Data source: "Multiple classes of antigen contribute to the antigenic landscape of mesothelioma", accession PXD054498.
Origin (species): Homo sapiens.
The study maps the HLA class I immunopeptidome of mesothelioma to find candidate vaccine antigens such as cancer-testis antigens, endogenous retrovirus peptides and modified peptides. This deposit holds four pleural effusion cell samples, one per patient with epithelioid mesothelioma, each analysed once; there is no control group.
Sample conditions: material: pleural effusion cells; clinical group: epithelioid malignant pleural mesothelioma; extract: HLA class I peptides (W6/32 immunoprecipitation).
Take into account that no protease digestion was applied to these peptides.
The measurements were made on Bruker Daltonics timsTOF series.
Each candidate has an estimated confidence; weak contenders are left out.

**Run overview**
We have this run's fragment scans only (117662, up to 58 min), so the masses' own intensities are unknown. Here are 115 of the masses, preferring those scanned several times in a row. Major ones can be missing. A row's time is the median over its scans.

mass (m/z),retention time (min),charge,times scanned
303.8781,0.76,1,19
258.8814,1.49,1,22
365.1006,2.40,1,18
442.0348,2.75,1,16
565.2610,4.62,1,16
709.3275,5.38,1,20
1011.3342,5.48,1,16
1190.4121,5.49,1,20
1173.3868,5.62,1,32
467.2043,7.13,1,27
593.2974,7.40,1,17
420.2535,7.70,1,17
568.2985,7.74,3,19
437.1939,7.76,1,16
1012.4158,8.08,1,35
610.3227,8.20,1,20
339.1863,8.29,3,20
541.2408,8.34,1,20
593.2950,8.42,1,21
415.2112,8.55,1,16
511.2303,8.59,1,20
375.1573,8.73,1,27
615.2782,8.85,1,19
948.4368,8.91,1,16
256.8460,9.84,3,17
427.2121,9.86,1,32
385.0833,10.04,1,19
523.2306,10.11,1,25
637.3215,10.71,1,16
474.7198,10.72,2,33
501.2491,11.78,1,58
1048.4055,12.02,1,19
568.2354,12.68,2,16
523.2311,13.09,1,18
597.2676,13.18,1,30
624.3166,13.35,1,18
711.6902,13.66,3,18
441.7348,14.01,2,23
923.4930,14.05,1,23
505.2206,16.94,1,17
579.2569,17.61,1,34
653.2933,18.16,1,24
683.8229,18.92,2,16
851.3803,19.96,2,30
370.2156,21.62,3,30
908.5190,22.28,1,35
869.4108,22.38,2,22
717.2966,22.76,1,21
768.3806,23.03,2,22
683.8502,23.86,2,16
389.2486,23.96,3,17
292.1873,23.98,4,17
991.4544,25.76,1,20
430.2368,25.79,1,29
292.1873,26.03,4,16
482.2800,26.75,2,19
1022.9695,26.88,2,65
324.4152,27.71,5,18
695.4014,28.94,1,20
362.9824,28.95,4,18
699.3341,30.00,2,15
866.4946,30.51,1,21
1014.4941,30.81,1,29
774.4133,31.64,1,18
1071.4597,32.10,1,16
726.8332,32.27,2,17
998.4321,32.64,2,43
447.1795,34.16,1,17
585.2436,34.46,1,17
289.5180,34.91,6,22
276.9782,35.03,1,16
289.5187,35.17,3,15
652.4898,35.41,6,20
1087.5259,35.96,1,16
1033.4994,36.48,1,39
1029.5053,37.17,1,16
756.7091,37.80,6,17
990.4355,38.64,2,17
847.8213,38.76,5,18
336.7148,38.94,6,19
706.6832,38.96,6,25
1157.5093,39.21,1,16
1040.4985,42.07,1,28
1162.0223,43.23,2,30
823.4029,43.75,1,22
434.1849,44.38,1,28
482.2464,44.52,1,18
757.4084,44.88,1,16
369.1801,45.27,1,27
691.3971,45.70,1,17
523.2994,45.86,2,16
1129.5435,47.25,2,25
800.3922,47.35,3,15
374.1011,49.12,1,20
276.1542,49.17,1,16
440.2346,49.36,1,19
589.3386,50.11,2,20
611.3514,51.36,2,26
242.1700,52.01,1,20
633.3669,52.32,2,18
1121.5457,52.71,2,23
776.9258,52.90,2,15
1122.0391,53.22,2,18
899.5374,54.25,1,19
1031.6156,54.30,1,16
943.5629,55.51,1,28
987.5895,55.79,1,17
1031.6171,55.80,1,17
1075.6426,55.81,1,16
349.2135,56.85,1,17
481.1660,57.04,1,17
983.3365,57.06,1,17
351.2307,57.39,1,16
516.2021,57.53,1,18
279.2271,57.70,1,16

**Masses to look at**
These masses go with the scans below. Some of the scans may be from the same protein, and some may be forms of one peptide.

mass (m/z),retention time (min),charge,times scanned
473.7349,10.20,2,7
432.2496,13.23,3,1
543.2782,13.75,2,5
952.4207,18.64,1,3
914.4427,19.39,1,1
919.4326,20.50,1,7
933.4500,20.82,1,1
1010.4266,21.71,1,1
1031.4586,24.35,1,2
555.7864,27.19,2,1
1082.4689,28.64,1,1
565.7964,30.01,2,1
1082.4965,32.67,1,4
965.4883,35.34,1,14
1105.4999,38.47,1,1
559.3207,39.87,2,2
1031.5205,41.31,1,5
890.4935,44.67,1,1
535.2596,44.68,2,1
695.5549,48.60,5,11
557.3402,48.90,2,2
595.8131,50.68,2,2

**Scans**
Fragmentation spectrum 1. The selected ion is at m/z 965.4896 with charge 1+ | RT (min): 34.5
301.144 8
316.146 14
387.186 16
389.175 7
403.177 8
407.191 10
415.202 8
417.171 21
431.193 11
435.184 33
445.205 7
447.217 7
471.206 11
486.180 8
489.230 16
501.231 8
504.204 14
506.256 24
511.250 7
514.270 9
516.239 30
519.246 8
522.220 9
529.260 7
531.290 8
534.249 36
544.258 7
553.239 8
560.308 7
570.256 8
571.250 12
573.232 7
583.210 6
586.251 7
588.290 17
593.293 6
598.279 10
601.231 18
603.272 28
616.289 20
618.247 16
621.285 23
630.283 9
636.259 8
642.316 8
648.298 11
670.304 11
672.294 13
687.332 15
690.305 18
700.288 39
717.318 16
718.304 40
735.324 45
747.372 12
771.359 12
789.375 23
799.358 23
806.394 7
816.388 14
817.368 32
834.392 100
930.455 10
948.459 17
Identified fragments: y7 747.372, b4 435.184, b5 534.249, b6 621.285, b7 735.324, b8 834.392, b4-H2O 417.171, b5-H2O 516.239, b6-H2O 603.272, b7-H2O 717.318, b7-NH3 718.304, b8-H2O 816.388, b8-NH3 817.368, a4 407.191, a5 506.256, a6 593.293, a8 806.394, precursor-NH3 948.459, internal-VSN 301.144, internal-SEV 316.146, internal-ASEV 387.186, internal-SEVS 403.177
Sequences that fit:
  FASEVSNVL - 0.60
  M[Oxidation]ISSSVNVL - 0.40
The evidence is split between these peptides.
Protein: Signal transducing adapter molecule 1 (STAM, Q92783), if the peptide is right

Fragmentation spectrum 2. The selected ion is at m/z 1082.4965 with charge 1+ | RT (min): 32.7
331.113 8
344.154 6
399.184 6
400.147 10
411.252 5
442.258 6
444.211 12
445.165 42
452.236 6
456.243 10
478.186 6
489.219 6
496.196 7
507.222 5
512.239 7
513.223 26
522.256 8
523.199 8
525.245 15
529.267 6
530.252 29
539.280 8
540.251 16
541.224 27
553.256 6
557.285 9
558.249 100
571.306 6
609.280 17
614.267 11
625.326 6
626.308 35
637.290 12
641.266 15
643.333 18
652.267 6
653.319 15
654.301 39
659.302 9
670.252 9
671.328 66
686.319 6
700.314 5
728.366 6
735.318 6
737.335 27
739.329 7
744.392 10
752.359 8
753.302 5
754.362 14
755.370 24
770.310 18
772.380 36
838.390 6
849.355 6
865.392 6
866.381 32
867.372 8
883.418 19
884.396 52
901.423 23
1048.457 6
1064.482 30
Identified fragments: y4 525.245, y6 752.359, b3 331.113, b4 445.165, b5 558.249, b6 671.328, b7 772.380, b8 901.423, b5-H2O 540.251, b5-NH3 541.224, b6-H2O 653.319, b6-NH3 654.301, b7-H2O 754.362, b7-NH3 755.370, b8-H2O 883.418, b8-NH3 884.396, a5 530.252, a6 643.333, a7 744.392, precursor-H2O 1064.482, internal-NLLT 442.258, internal-TDNL 444.211, internal-DNLL 456.243
Sequences that fit:
  NTDNLLTEY - 0.99
Protein: Little elongation complex subunit 1 (ICE1, Q9Y2F5)

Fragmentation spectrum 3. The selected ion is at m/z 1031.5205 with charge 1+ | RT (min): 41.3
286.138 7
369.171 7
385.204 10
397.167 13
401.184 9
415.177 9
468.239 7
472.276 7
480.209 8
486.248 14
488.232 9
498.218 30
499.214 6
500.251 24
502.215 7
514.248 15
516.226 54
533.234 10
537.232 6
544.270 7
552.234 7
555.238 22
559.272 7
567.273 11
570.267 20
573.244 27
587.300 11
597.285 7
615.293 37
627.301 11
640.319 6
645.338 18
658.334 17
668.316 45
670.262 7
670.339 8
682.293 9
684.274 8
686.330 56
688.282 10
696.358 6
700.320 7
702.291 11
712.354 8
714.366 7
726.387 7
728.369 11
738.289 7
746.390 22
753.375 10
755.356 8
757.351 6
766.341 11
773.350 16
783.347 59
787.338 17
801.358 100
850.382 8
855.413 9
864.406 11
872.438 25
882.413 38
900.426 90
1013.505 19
Identified fragments: y6 645.338, y7 746.390, b3 286.138, b5 516.226, b6 573.244, b7 686.330, b8 801.358, b9 900.426, b5-H2O 498.218, b6-H2O 555.238, b7-H2O 668.316, b8-H2O 783.347, b9-H2O 882.413, a5 488.232, a7 658.334, a9 872.438, precursor-H2O 1013.505, internal-GLDV 385.204, internal-EGLD 415.177, b5-H2O 13C 499.214
Sequences that fit:
  GEVTEGLDVL - 0.99
Protein: Peptidyl-prolyl cis-trans isomerase E (PPIE, Q9UNP9)

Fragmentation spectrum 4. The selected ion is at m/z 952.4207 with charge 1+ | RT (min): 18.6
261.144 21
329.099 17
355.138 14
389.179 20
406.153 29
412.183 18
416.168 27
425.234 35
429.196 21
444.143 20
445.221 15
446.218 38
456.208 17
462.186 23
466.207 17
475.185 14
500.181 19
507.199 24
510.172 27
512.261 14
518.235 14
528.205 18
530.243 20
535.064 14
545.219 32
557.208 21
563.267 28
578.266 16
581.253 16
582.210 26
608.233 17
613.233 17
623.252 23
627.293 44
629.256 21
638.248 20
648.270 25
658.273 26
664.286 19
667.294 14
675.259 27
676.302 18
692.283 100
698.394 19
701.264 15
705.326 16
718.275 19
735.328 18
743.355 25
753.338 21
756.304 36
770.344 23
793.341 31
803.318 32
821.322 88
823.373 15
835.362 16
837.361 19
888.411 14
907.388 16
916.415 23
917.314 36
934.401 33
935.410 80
Identified fragments: y2 261.144, y4 446.218, y6 676.302, b3 406.153, b4 507.199, b6 692.283, b7 821.322, y4-NH3 429.196, y5-NH3 530.243, b6-NH3 675.259, b7-H2O 803.318, a6 664.286, precursor-H2O 934.401, precursor-NH3 935.410, internal-ETGQ 416.168
Sequences that fit:
  FEETGQEL - 0.99
Protein: ADP-ribosylation factor-like protein 3 (ARL3, P36405)

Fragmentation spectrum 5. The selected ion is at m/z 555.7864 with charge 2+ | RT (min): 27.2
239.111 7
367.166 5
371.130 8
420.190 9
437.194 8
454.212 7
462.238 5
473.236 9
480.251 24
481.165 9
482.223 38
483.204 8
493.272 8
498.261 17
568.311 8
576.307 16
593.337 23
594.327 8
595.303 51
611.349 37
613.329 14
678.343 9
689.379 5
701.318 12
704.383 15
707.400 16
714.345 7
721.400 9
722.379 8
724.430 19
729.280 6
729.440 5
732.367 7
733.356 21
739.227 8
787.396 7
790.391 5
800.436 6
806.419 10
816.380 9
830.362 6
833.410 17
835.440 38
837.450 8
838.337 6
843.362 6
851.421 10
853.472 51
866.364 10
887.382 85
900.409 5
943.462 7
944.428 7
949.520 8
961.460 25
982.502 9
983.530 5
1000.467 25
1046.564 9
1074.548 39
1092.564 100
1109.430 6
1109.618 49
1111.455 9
Identified fragments: y4 498.261, y5 611.349, y6 724.430, y7 853.472, y8 982.502, b7 851.421, y4-H2O 480.251, y5-H2O 593.337, y5-NH3 594.327, y6-NH3 707.400, b4-H2O 482.223, b4-NH3 483.204, b5-H2O 595.303, b6-H2O 732.367, b6-NH3 733.356, b7-H2O 833.410, b8-H2O 961.460, internal-HT 239.111, internal-HTQ 367.166, internal-ELLH 493.272
Sequences that fit:
  QEELLHTQL - 0.99
Protein: Dynamin-like GTPase OPA1, mitochondrial (OPA1, O60313)

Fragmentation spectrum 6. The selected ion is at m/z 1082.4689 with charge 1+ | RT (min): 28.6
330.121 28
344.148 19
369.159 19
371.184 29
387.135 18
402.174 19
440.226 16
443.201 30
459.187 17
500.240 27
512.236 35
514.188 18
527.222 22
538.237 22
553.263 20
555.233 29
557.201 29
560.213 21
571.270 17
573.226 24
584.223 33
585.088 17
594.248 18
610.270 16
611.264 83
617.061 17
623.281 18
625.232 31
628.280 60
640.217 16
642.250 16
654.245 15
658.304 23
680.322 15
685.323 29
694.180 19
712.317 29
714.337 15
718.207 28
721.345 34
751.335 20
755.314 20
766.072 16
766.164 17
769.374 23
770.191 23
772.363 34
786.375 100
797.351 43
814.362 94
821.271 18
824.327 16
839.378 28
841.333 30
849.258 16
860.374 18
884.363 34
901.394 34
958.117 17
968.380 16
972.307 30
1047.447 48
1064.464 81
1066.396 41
Identified fragments: y6 712.317, y7 841.333, b3 371.184, b4 500.240, b5 571.270, b6 628.280, b7 814.362, b8 901.394, b5-H2O 553.263, b6-H2O 610.270, b6-NH3 611.264, b7-NH3 797.351, b8-NH3 884.363, a7 786.375, precursor-H2O 1064.464, internal-EEA 330.121, internal-AGWS 402.174
Sequences that fit:
  QIEEAGWSY - 0.99
Protein: ATP-dependent 6-phosphofructokinase, muscle type (PFKM, P08237)

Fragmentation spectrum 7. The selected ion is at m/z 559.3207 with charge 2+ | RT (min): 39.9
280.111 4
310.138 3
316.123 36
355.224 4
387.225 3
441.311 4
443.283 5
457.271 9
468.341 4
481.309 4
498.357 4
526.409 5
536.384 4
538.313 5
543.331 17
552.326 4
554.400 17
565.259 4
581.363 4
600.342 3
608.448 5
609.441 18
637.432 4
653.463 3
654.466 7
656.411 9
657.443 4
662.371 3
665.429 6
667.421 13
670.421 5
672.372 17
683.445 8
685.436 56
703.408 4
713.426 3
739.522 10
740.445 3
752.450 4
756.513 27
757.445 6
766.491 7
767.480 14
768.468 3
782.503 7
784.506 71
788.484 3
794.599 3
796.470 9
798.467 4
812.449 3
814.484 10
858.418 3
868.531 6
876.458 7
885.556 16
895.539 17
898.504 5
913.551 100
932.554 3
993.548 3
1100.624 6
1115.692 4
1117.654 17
Identified fragments: y7 876.458, b4 441.311, b5 554.400, b6 685.436, b7 784.506, b8 913.551, b8^2 457.271, y2-H2O 316.123, b5-H2O 536.384, b6-H2O 667.421, b7-H2O 766.491, b7-NH3 767.480, b8-H2O 895.539, a5 526.409, a6 657.443, a7 756.513, a8 885.556
Sequences that fit:
  KLKALMVEW - 0.99
Protein: Signal transducing adapter molecule 1 (STAM, Q92783)

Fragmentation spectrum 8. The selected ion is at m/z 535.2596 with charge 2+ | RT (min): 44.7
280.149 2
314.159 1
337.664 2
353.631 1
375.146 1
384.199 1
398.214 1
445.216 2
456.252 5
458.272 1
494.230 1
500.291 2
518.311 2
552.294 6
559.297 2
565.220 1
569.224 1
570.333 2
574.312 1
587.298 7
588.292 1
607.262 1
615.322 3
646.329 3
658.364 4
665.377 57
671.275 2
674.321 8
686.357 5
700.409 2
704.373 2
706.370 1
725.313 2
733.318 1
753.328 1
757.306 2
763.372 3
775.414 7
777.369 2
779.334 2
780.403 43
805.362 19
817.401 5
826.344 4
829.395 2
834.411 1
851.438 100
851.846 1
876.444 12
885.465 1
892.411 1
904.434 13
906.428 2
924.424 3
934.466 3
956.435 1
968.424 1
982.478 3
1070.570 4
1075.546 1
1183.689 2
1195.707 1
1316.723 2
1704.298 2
Identified fragments: y4 552.294, y5 665.377, y6 780.403, y7 851.438, y8 982.478, b6 674.321, b6^2 337.664, b7 805.362, b8 904.434, y6-NH3 763.372, y7-NH3 834.411, a6 646.329, a7 777.369, a8 876.444, internal-ADIR 456.252, internal-IRMV 500.291
Sequences that fit:
  SMADIRMVF - 0.99
Protein: Semaphorin-3F (SEMA3F, Q13275)

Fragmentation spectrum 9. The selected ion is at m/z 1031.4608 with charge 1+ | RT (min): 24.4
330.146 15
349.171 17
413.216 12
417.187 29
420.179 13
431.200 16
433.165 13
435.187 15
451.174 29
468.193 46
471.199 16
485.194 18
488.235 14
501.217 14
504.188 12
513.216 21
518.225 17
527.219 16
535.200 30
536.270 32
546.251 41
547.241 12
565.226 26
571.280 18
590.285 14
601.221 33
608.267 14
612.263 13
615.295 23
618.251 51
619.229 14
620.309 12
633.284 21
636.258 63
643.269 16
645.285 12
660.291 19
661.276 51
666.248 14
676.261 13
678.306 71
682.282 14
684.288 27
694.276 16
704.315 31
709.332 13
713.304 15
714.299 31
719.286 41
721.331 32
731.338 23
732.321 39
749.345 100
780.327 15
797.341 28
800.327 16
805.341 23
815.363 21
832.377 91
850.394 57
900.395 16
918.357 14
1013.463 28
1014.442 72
Identified fragments: y4 468.193, y5 615.295, y8 918.357, b4 417.187, b6 678.306, b7 749.345, b8 850.394, y4-NH3 451.174, y6-H2O 684.288, y7-NH3 800.327, y8-H2O 900.395, b5-H2O 546.251, b6-H2O 660.291, b6-NH3 661.276, b7-H2O 731.338, b7-NH3 732.321, b8-H2O 832.377, precursor-H2O 1013.463, precursor-NH3 1014.442, internal-SFNA 420.179
Sequences that fit:
  ITDSFNATY - 0.99
Protein: Cleavage and polyadenylation specificity factor subunit 2 (CPSF2, Q9P2I0)

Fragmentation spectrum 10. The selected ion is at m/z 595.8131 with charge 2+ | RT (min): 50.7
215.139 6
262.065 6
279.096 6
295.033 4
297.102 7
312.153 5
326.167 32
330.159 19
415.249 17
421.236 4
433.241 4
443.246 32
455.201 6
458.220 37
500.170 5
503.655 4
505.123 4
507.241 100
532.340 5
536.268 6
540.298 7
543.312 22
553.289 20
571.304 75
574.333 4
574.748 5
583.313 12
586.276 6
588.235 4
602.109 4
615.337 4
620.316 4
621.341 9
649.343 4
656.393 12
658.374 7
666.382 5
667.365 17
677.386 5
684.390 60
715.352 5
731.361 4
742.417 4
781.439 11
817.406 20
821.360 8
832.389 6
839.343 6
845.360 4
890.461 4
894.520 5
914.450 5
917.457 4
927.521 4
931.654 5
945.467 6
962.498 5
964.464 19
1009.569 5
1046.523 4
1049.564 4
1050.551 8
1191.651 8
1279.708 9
Identified fragments: y2 297.102, y4 507.241, y5 620.316, b2 215.139, b3 330.159, b4 443.246, b5 571.304, b6 684.390, b7 781.439, b8 894.520, b9 1009.569, y2-H2O 279.096, y6-NH3 731.361, b3-H2O 312.153, b5-H2O 553.289, b6-H2O 666.382, b6-NH3 667.365, a4 415.249, a5 543.312, a6 656.393, internal-PLD 326.167, internal-TDIQ 458.220
Sequences that fit:
  ITDIQIPLDY - 0.99
Protein: Peptidyl-prolyl cis-trans isomerase E (PPIE, Q9UNP9)

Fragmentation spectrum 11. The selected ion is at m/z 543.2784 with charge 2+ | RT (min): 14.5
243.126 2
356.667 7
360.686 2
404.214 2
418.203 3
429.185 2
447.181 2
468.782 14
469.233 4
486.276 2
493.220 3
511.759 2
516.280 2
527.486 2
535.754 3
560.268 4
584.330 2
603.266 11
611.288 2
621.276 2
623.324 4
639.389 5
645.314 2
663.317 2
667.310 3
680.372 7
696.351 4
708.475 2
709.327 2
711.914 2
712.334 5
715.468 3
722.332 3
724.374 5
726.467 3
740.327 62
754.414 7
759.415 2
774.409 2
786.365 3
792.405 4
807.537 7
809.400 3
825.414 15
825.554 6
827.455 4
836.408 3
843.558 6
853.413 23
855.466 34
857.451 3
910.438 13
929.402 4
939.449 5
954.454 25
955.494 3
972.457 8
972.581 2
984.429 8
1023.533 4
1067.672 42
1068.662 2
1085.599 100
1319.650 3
Identified fragments: y5 639.389, y6 754.414, y7 855.466, b5 603.266, b6 740.327, b7 853.413, b8 954.454, b6-H2O 722.332, b7-H2O^2 418.203, a6 712.334, a7 825.414
Sequences that fit:
  TETDRHITL - 0.99
Protein: Allergin-1 (MILR1, Q7Z6M3)

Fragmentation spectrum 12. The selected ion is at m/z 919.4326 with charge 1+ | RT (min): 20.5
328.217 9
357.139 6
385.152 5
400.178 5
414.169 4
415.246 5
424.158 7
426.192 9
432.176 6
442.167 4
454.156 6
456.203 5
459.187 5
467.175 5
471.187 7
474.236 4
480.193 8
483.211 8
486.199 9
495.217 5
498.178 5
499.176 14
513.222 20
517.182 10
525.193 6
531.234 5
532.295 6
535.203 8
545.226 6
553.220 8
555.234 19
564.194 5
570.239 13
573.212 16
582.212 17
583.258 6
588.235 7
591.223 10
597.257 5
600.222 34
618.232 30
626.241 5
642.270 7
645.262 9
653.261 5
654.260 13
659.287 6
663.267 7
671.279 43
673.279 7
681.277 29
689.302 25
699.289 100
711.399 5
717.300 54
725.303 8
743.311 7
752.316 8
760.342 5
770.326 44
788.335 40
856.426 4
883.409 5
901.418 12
Identified fragments: y5 532.295, b6 517.182, b7 618.232, b8 717.300, b9 788.335, b6-H2O 499.176, b7-H2O 600.222, b8-H2O 699.289, b9-H2O 770.326, a8 689.302, a9 760.342, precursor-H2O 901.418
Sequences that fit:
  GEGGSETVAL - 0.99
Protein: Testis-specific Y-encoded-like protein 1 (TSPYL1, Q9H0U9)

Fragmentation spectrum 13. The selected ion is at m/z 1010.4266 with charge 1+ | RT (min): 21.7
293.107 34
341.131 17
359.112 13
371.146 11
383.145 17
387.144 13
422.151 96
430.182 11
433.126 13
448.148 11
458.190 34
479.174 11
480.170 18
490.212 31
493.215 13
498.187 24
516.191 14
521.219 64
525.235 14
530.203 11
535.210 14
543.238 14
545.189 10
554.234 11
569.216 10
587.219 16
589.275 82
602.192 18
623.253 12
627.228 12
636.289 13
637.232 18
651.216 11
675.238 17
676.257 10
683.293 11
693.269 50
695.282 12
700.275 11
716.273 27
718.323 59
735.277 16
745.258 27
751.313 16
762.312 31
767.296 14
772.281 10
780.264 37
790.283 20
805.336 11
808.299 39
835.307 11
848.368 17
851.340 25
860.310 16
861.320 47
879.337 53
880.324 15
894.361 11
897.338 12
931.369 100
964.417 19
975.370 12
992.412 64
Identified fragments: y5 490.212, y6 589.275, y7 718.323, b2 293.107, b3 422.151, b4 521.219, b6 693.269, b7 808.299, b8 879.337, b6-H2O 675.238, b7-H2O 790.283, b8-H2O 861.320, a8 851.340, precursor-H2O 992.412, internal-GDDA 359.112, internal-VGDD 387.144
Sequences that fit:
  YEEVGDDAL - 0.99
Protein: tRNA selenocysteine 1-associated protein 1 (TRNAU1AP, Q9NX07)

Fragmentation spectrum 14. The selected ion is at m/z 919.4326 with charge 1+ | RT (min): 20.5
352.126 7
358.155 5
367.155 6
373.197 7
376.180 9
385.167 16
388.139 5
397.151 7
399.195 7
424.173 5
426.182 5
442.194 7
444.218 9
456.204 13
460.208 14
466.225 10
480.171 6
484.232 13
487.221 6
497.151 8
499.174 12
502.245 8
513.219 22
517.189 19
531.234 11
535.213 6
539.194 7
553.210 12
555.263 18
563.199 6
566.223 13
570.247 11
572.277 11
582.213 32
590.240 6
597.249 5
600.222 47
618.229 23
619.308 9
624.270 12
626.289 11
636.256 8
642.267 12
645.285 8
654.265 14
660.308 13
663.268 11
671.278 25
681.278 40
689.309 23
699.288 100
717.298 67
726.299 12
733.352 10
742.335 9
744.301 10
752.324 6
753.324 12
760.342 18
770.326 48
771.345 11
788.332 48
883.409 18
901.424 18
The same precursor as scan 12 and at about the same time. The peaks in common include scan 12's b6, b7, b8 and b9.
Identified fragments: y6 619.308, y8 733.352, b5 388.139, b6 517.189, b7 618.229, b8 717.298, b9 788.332, b6-H2O 499.174, b7-H2O 600.222, b8-H2O 699.288, b9-H2O 770.326, a7 590.240, a8 689.309, a9 760.342, precursor-H2O 901.424
Sequences that fit:
  GEGGSETVAL - 0.99
Protein: Testis-specific Y-encoded-like protein 1 (TSPYL1, Q9H0U9)

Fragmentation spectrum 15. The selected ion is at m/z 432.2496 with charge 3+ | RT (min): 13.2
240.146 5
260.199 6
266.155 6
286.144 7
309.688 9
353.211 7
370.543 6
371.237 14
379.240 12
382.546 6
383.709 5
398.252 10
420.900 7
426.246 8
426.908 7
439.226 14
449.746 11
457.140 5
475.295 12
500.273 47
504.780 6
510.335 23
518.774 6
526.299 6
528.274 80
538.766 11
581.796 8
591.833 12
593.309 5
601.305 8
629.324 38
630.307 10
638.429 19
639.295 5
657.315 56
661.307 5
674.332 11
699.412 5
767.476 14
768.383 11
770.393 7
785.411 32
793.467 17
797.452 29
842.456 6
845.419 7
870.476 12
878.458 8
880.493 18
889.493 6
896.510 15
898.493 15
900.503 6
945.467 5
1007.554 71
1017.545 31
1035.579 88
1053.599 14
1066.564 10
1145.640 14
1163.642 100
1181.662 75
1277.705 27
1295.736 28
Identified fragments: y2 260.199, y4 510.335, y5 638.429, y6 767.476, y7 896.510, b2 286.144, b4 528.274, b5 657.315, b6 785.411, b7 898.493, b7^2 449.746, b9 1163.642, y3-H2O 379.240, b5-H2O 639.295, b6-NH3 768.383, b7-H2O 880.493, b8-H2O 1017.545, b9-H2O 1145.640, a3 371.237, a4 500.273, a5 629.324, precursor-H2O^3 426.246, internal-HK 266.155
Sequences that fit:
  REIEEKLHKL - 0.99
Protein: ADP-ribose pyrophosphatase, mitochondrial (NUDT9, Q9BW91)

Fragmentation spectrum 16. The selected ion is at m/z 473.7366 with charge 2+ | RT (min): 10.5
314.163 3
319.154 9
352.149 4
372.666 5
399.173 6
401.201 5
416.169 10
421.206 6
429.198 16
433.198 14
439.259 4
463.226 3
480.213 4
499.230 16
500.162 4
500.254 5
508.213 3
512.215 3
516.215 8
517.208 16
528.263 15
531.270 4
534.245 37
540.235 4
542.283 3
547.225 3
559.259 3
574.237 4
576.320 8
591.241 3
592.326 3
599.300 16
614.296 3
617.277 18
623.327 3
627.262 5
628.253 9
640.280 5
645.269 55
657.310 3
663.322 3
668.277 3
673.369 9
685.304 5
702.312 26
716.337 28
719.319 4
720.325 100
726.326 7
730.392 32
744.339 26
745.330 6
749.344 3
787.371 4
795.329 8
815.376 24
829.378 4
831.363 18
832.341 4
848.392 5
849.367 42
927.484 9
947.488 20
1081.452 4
Identified fragments: y4 439.259, y5 576.320, y6 673.369, y7 730.392, b5 508.213, b6 645.269, b7 744.339, b7^2 372.666, b8 815.376, y8-H2O^2 421.206, b6-H2O 627.262, b7-H2O 726.326, b8-H2O^2 399.173, a5 480.213, a6 617.277, a7 716.337, a8 787.371, internal-GPHH 429.198, internal-PHHVA 542.283, b7 13C 745.330
Sequences that fit:
  SEGPHHVAL - 0.99
Protein: Dynamin-like GTPase OPA1, mitochondrial (OPA1, O60313)

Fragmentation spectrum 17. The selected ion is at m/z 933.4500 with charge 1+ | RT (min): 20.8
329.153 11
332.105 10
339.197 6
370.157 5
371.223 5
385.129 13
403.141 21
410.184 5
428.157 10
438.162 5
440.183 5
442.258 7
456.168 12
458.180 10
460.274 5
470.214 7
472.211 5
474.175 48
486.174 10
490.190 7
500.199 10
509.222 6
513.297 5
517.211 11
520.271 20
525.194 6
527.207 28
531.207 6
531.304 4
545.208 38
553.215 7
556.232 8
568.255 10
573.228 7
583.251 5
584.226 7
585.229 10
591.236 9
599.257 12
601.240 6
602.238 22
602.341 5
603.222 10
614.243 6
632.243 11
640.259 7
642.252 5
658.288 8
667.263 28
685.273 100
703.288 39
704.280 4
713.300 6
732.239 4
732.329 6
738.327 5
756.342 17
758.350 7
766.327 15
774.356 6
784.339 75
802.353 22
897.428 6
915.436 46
Identified fragments: y5 460.274, y6 531.304, y7 602.341, b3 332.105, b4 403.141, b5 474.175, b6 545.208, b7 602.238, b8 703.288, b9 802.353, y4-H2O 371.223, y5-H2O 442.258, y6-H2O 513.297, b5-H2O 456.168, b6-H2O 527.207, b7-H2O 584.226, b8-H2O 685.273, b9-H2O 784.339, a6 517.211, a9 774.356, precursor-H2O 915.436, b8 13C 704.280
Sequences that fit:
  SEDAAAGTVL - 0.99
Protein: Angiomotin-like protein 1 (AMOTL1, Q8IY63)

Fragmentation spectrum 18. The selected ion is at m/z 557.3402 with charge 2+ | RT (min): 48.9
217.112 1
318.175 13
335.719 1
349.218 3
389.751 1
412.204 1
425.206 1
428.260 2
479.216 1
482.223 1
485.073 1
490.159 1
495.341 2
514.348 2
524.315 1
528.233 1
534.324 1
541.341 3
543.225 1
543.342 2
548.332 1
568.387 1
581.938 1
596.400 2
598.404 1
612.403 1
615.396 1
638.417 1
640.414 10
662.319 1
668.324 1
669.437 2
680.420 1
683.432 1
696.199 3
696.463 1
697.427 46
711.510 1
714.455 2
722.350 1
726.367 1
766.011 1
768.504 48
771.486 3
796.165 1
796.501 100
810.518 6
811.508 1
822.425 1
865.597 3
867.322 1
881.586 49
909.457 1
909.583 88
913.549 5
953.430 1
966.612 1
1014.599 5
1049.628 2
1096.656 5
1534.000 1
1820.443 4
Identified fragments: y2 318.175, y8 913.549, y9 1014.599, b4 428.260, b5 541.341, b6 640.414, b7 697.427, b7^2 349.218, b8 796.501, b9 909.583, b5-NH3 524.315, b7-NH3 680.420, b8-H2O^2 389.751, a7 669.437, a8 768.504, a9 881.586, precursor-H2O^2 548.332
Sequences that fit:
  VTARLVGVLW - 0.99
Protein: TM2 domain-containing protein 1 (TM2D1, Q9BX74)

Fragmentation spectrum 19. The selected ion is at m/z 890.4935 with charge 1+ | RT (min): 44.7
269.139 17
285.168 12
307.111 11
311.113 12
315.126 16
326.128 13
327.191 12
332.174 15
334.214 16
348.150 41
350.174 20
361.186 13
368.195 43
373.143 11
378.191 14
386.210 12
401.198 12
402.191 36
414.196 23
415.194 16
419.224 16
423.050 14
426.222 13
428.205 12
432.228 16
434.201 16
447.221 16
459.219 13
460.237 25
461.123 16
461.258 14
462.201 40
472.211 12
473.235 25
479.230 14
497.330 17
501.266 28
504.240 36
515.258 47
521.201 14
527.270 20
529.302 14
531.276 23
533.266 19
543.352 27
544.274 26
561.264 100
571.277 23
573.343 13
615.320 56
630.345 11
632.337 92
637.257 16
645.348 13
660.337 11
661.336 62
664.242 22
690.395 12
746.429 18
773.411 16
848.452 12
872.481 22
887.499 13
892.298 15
Identified fragments: y6 543.352, y7 690.395, b3 348.150, b4 447.221, b5 504.240, b6 561.264, b7 660.337, b8 773.411, a4 419.224, a6 533.266, a7 632.337, precursor-H2O 872.481
Sequences that fit:
  AEFVGGVLV - 0.99
Protein: Cleavage and polyadenylation specificity factor subunit 2 (CPSF2, Q9P2I0)

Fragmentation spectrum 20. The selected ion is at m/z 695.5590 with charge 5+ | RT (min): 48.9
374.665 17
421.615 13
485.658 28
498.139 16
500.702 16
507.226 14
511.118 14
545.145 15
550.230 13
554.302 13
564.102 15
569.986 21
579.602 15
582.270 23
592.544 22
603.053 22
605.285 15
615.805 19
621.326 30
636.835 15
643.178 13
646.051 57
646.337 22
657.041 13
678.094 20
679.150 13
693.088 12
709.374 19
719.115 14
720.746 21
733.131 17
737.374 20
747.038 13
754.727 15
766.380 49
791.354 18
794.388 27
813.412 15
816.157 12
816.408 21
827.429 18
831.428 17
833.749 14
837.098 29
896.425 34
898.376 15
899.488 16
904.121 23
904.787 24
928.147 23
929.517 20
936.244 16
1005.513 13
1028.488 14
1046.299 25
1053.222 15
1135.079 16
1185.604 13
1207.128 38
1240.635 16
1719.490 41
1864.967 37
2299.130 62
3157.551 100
Identified fragments: no assignments
Sequences that fit: no peptide assigned

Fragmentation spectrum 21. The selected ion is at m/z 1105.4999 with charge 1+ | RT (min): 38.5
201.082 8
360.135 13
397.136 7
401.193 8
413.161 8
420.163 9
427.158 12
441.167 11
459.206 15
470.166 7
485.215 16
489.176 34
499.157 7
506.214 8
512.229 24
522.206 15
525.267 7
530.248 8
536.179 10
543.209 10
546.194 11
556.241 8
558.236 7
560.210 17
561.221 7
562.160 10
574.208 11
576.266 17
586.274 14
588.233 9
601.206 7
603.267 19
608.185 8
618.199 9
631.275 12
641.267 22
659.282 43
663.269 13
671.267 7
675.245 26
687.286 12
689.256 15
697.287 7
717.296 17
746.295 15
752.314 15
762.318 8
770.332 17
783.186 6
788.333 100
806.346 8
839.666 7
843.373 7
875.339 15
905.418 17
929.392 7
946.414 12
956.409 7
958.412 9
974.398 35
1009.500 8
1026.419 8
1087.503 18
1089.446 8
Identified fragments: y4 576.266, y6 806.346, y7 905.418, b2 201.082, b4 401.193, b5 530.248, b6 659.282, b7 788.333, b8 974.398, y4-H2O 558.236, y5-H2O 687.286, b5-H2O 512.229, b6-H2O 641.267, b7-H2O 770.332, b8-H2O 956.409, a8 946.414, precursor-H2O 1087.503, internal-TEE 360.135, internal-EVTE 459.206, internal-TEEE 489.176, internal-EEEW 574.208
Sequences that fit:
  AEVTEEEWL - 0.99
Protein: Pre-mRNA-processing factor 6 (PRPF6, O94906)

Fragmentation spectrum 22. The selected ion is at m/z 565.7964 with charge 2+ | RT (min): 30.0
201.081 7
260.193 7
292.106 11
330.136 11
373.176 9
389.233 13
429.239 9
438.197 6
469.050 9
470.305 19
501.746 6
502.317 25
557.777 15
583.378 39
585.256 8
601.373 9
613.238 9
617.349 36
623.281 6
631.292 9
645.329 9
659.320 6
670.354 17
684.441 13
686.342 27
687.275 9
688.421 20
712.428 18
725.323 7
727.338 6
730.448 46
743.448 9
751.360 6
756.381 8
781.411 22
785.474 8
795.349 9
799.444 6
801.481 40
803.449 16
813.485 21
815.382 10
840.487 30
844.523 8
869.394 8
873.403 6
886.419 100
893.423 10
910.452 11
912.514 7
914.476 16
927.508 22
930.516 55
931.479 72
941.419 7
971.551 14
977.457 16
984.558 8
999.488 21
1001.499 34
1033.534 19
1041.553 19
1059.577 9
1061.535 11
Identified fragments: y5 617.349, y6 730.448, y7 801.481, y8 930.516, y9 1059.577, b2 201.081, b3 330.136, b6 670.354, b8 886.419, b9 999.488, y6-H2O 712.428, y8-H2O 912.514, y9-H2O 1041.553, b8-NH3 869.394, internal-RTD 373.176
Sequences that fit:
  AEEALRTDIL - 0.90
Protein: F-box/SPRY domain-containing protein 1 (FBXO45, P0C2W1)
Likely also present: AEEDSVLEKL (2+, m/z 566.79): y2 260.193, y3 389.233, y4 502.317, y6 688.421, y7 803.449, y9 1061.535

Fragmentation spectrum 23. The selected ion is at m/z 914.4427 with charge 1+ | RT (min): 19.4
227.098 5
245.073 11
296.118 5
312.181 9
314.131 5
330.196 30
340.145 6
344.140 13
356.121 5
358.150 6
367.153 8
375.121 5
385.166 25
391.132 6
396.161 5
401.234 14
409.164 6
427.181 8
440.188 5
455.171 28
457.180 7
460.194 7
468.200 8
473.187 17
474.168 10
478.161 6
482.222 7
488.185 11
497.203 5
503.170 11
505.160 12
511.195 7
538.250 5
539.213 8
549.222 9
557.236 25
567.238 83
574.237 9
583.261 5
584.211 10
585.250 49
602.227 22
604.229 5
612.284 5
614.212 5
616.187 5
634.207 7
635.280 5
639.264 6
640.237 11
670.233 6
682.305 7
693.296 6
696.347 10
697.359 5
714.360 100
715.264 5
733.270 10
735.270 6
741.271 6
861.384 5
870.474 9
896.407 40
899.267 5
Identified fragments: y3 330.196, y4 401.234, y7 714.360, b4 427.181, b6 585.250, b7 682.305, y7-H2O 696.347, b4-H2O 409.164, b6-H2O 567.238, precursor-H2O 896.407, internal-EP 227.098, internal-PES-H2O 296.118, internal-PES 314.131, internal-PESA 385.166, internal-PESAP 482.222, internal-PESAPT 583.261, y7-H2O 13C 697.359
Sequences that fit:
  AEPESAPTL - 0.99
Protein: CRACD-like protein (CRACDL, Q6NV74)

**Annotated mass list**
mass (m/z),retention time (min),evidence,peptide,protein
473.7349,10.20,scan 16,SEGPHHVAL,OPA1
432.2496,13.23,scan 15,REIEEKLHKL,NUDT9
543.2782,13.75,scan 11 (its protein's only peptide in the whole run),TETDRHITL,MILR1 (rests on one peptide)
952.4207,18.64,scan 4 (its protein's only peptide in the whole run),FEETGQEL,ARL3 (rests on one peptide)
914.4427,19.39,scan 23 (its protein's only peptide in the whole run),AEPESAPTL,CRACDL (rests on one peptide)
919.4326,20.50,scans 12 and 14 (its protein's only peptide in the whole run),GEGGSETVAL,TSPYL1 (rests on one peptide)
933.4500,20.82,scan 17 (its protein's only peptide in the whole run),SEDAAAGTVL,AMOTL1 (rests on one peptide)
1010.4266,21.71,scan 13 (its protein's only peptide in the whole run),YEEVGDDAL,TRNAU1AP (rests on one peptide)
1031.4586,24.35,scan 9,ITDSFNATY,CPSF2
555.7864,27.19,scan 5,QEELLHTQL,OPA1
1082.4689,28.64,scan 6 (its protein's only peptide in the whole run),QIEEAGWSY,PFKM (rests on one peptide)
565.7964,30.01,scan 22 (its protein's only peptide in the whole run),AEEALRTDIL,FBXO45 (rests on one peptide)
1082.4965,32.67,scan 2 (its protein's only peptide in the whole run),NTDNLLTEY,ICE1 (rests on one peptide)
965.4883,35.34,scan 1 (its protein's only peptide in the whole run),FASEVSNVL (uncertain),"STAM, if the peptide is right (rests on one peptide)"
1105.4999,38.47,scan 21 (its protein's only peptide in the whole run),AEVTEEEWL,PRPF6 (rests on one peptide)
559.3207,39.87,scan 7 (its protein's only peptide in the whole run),KLKALMVEW,STAM (rests on one peptide)
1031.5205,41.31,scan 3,GEVTEGLDVL,PPIE
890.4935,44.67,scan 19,AEFVGGVLV,CPSF2
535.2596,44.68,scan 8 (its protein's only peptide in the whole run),SMADIRMVF,SEMA3F (rests on one peptide)
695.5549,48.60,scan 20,unassigned,-
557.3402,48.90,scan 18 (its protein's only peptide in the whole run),VTARLVGVLW,TM2D1 (rests on one peptide)
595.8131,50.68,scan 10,ITDIQIPLDY,PPIE

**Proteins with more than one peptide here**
- Scans 3 and 10: 2 peptides of Peptidyl-prolyl cis-trans isomerase E (PPIE, Q9UNP9). These scans cover residues 32-41 and 266-275 of its 301 residues.
- Scans 5 and 16: 2 peptides of Dynamin-like GTPase OPA1, mitochondrial (OPA1, O60313). These scans cover residues 219-227 and 332-340 of its 960 residues.
- Scans 9 and 19: 2 peptides of Cleavage and polyadenylation specificity factor subunit 2 (CPSF2, Q9P2I0). These scans cover residues 199-207 and 735-743 of its 782 residues.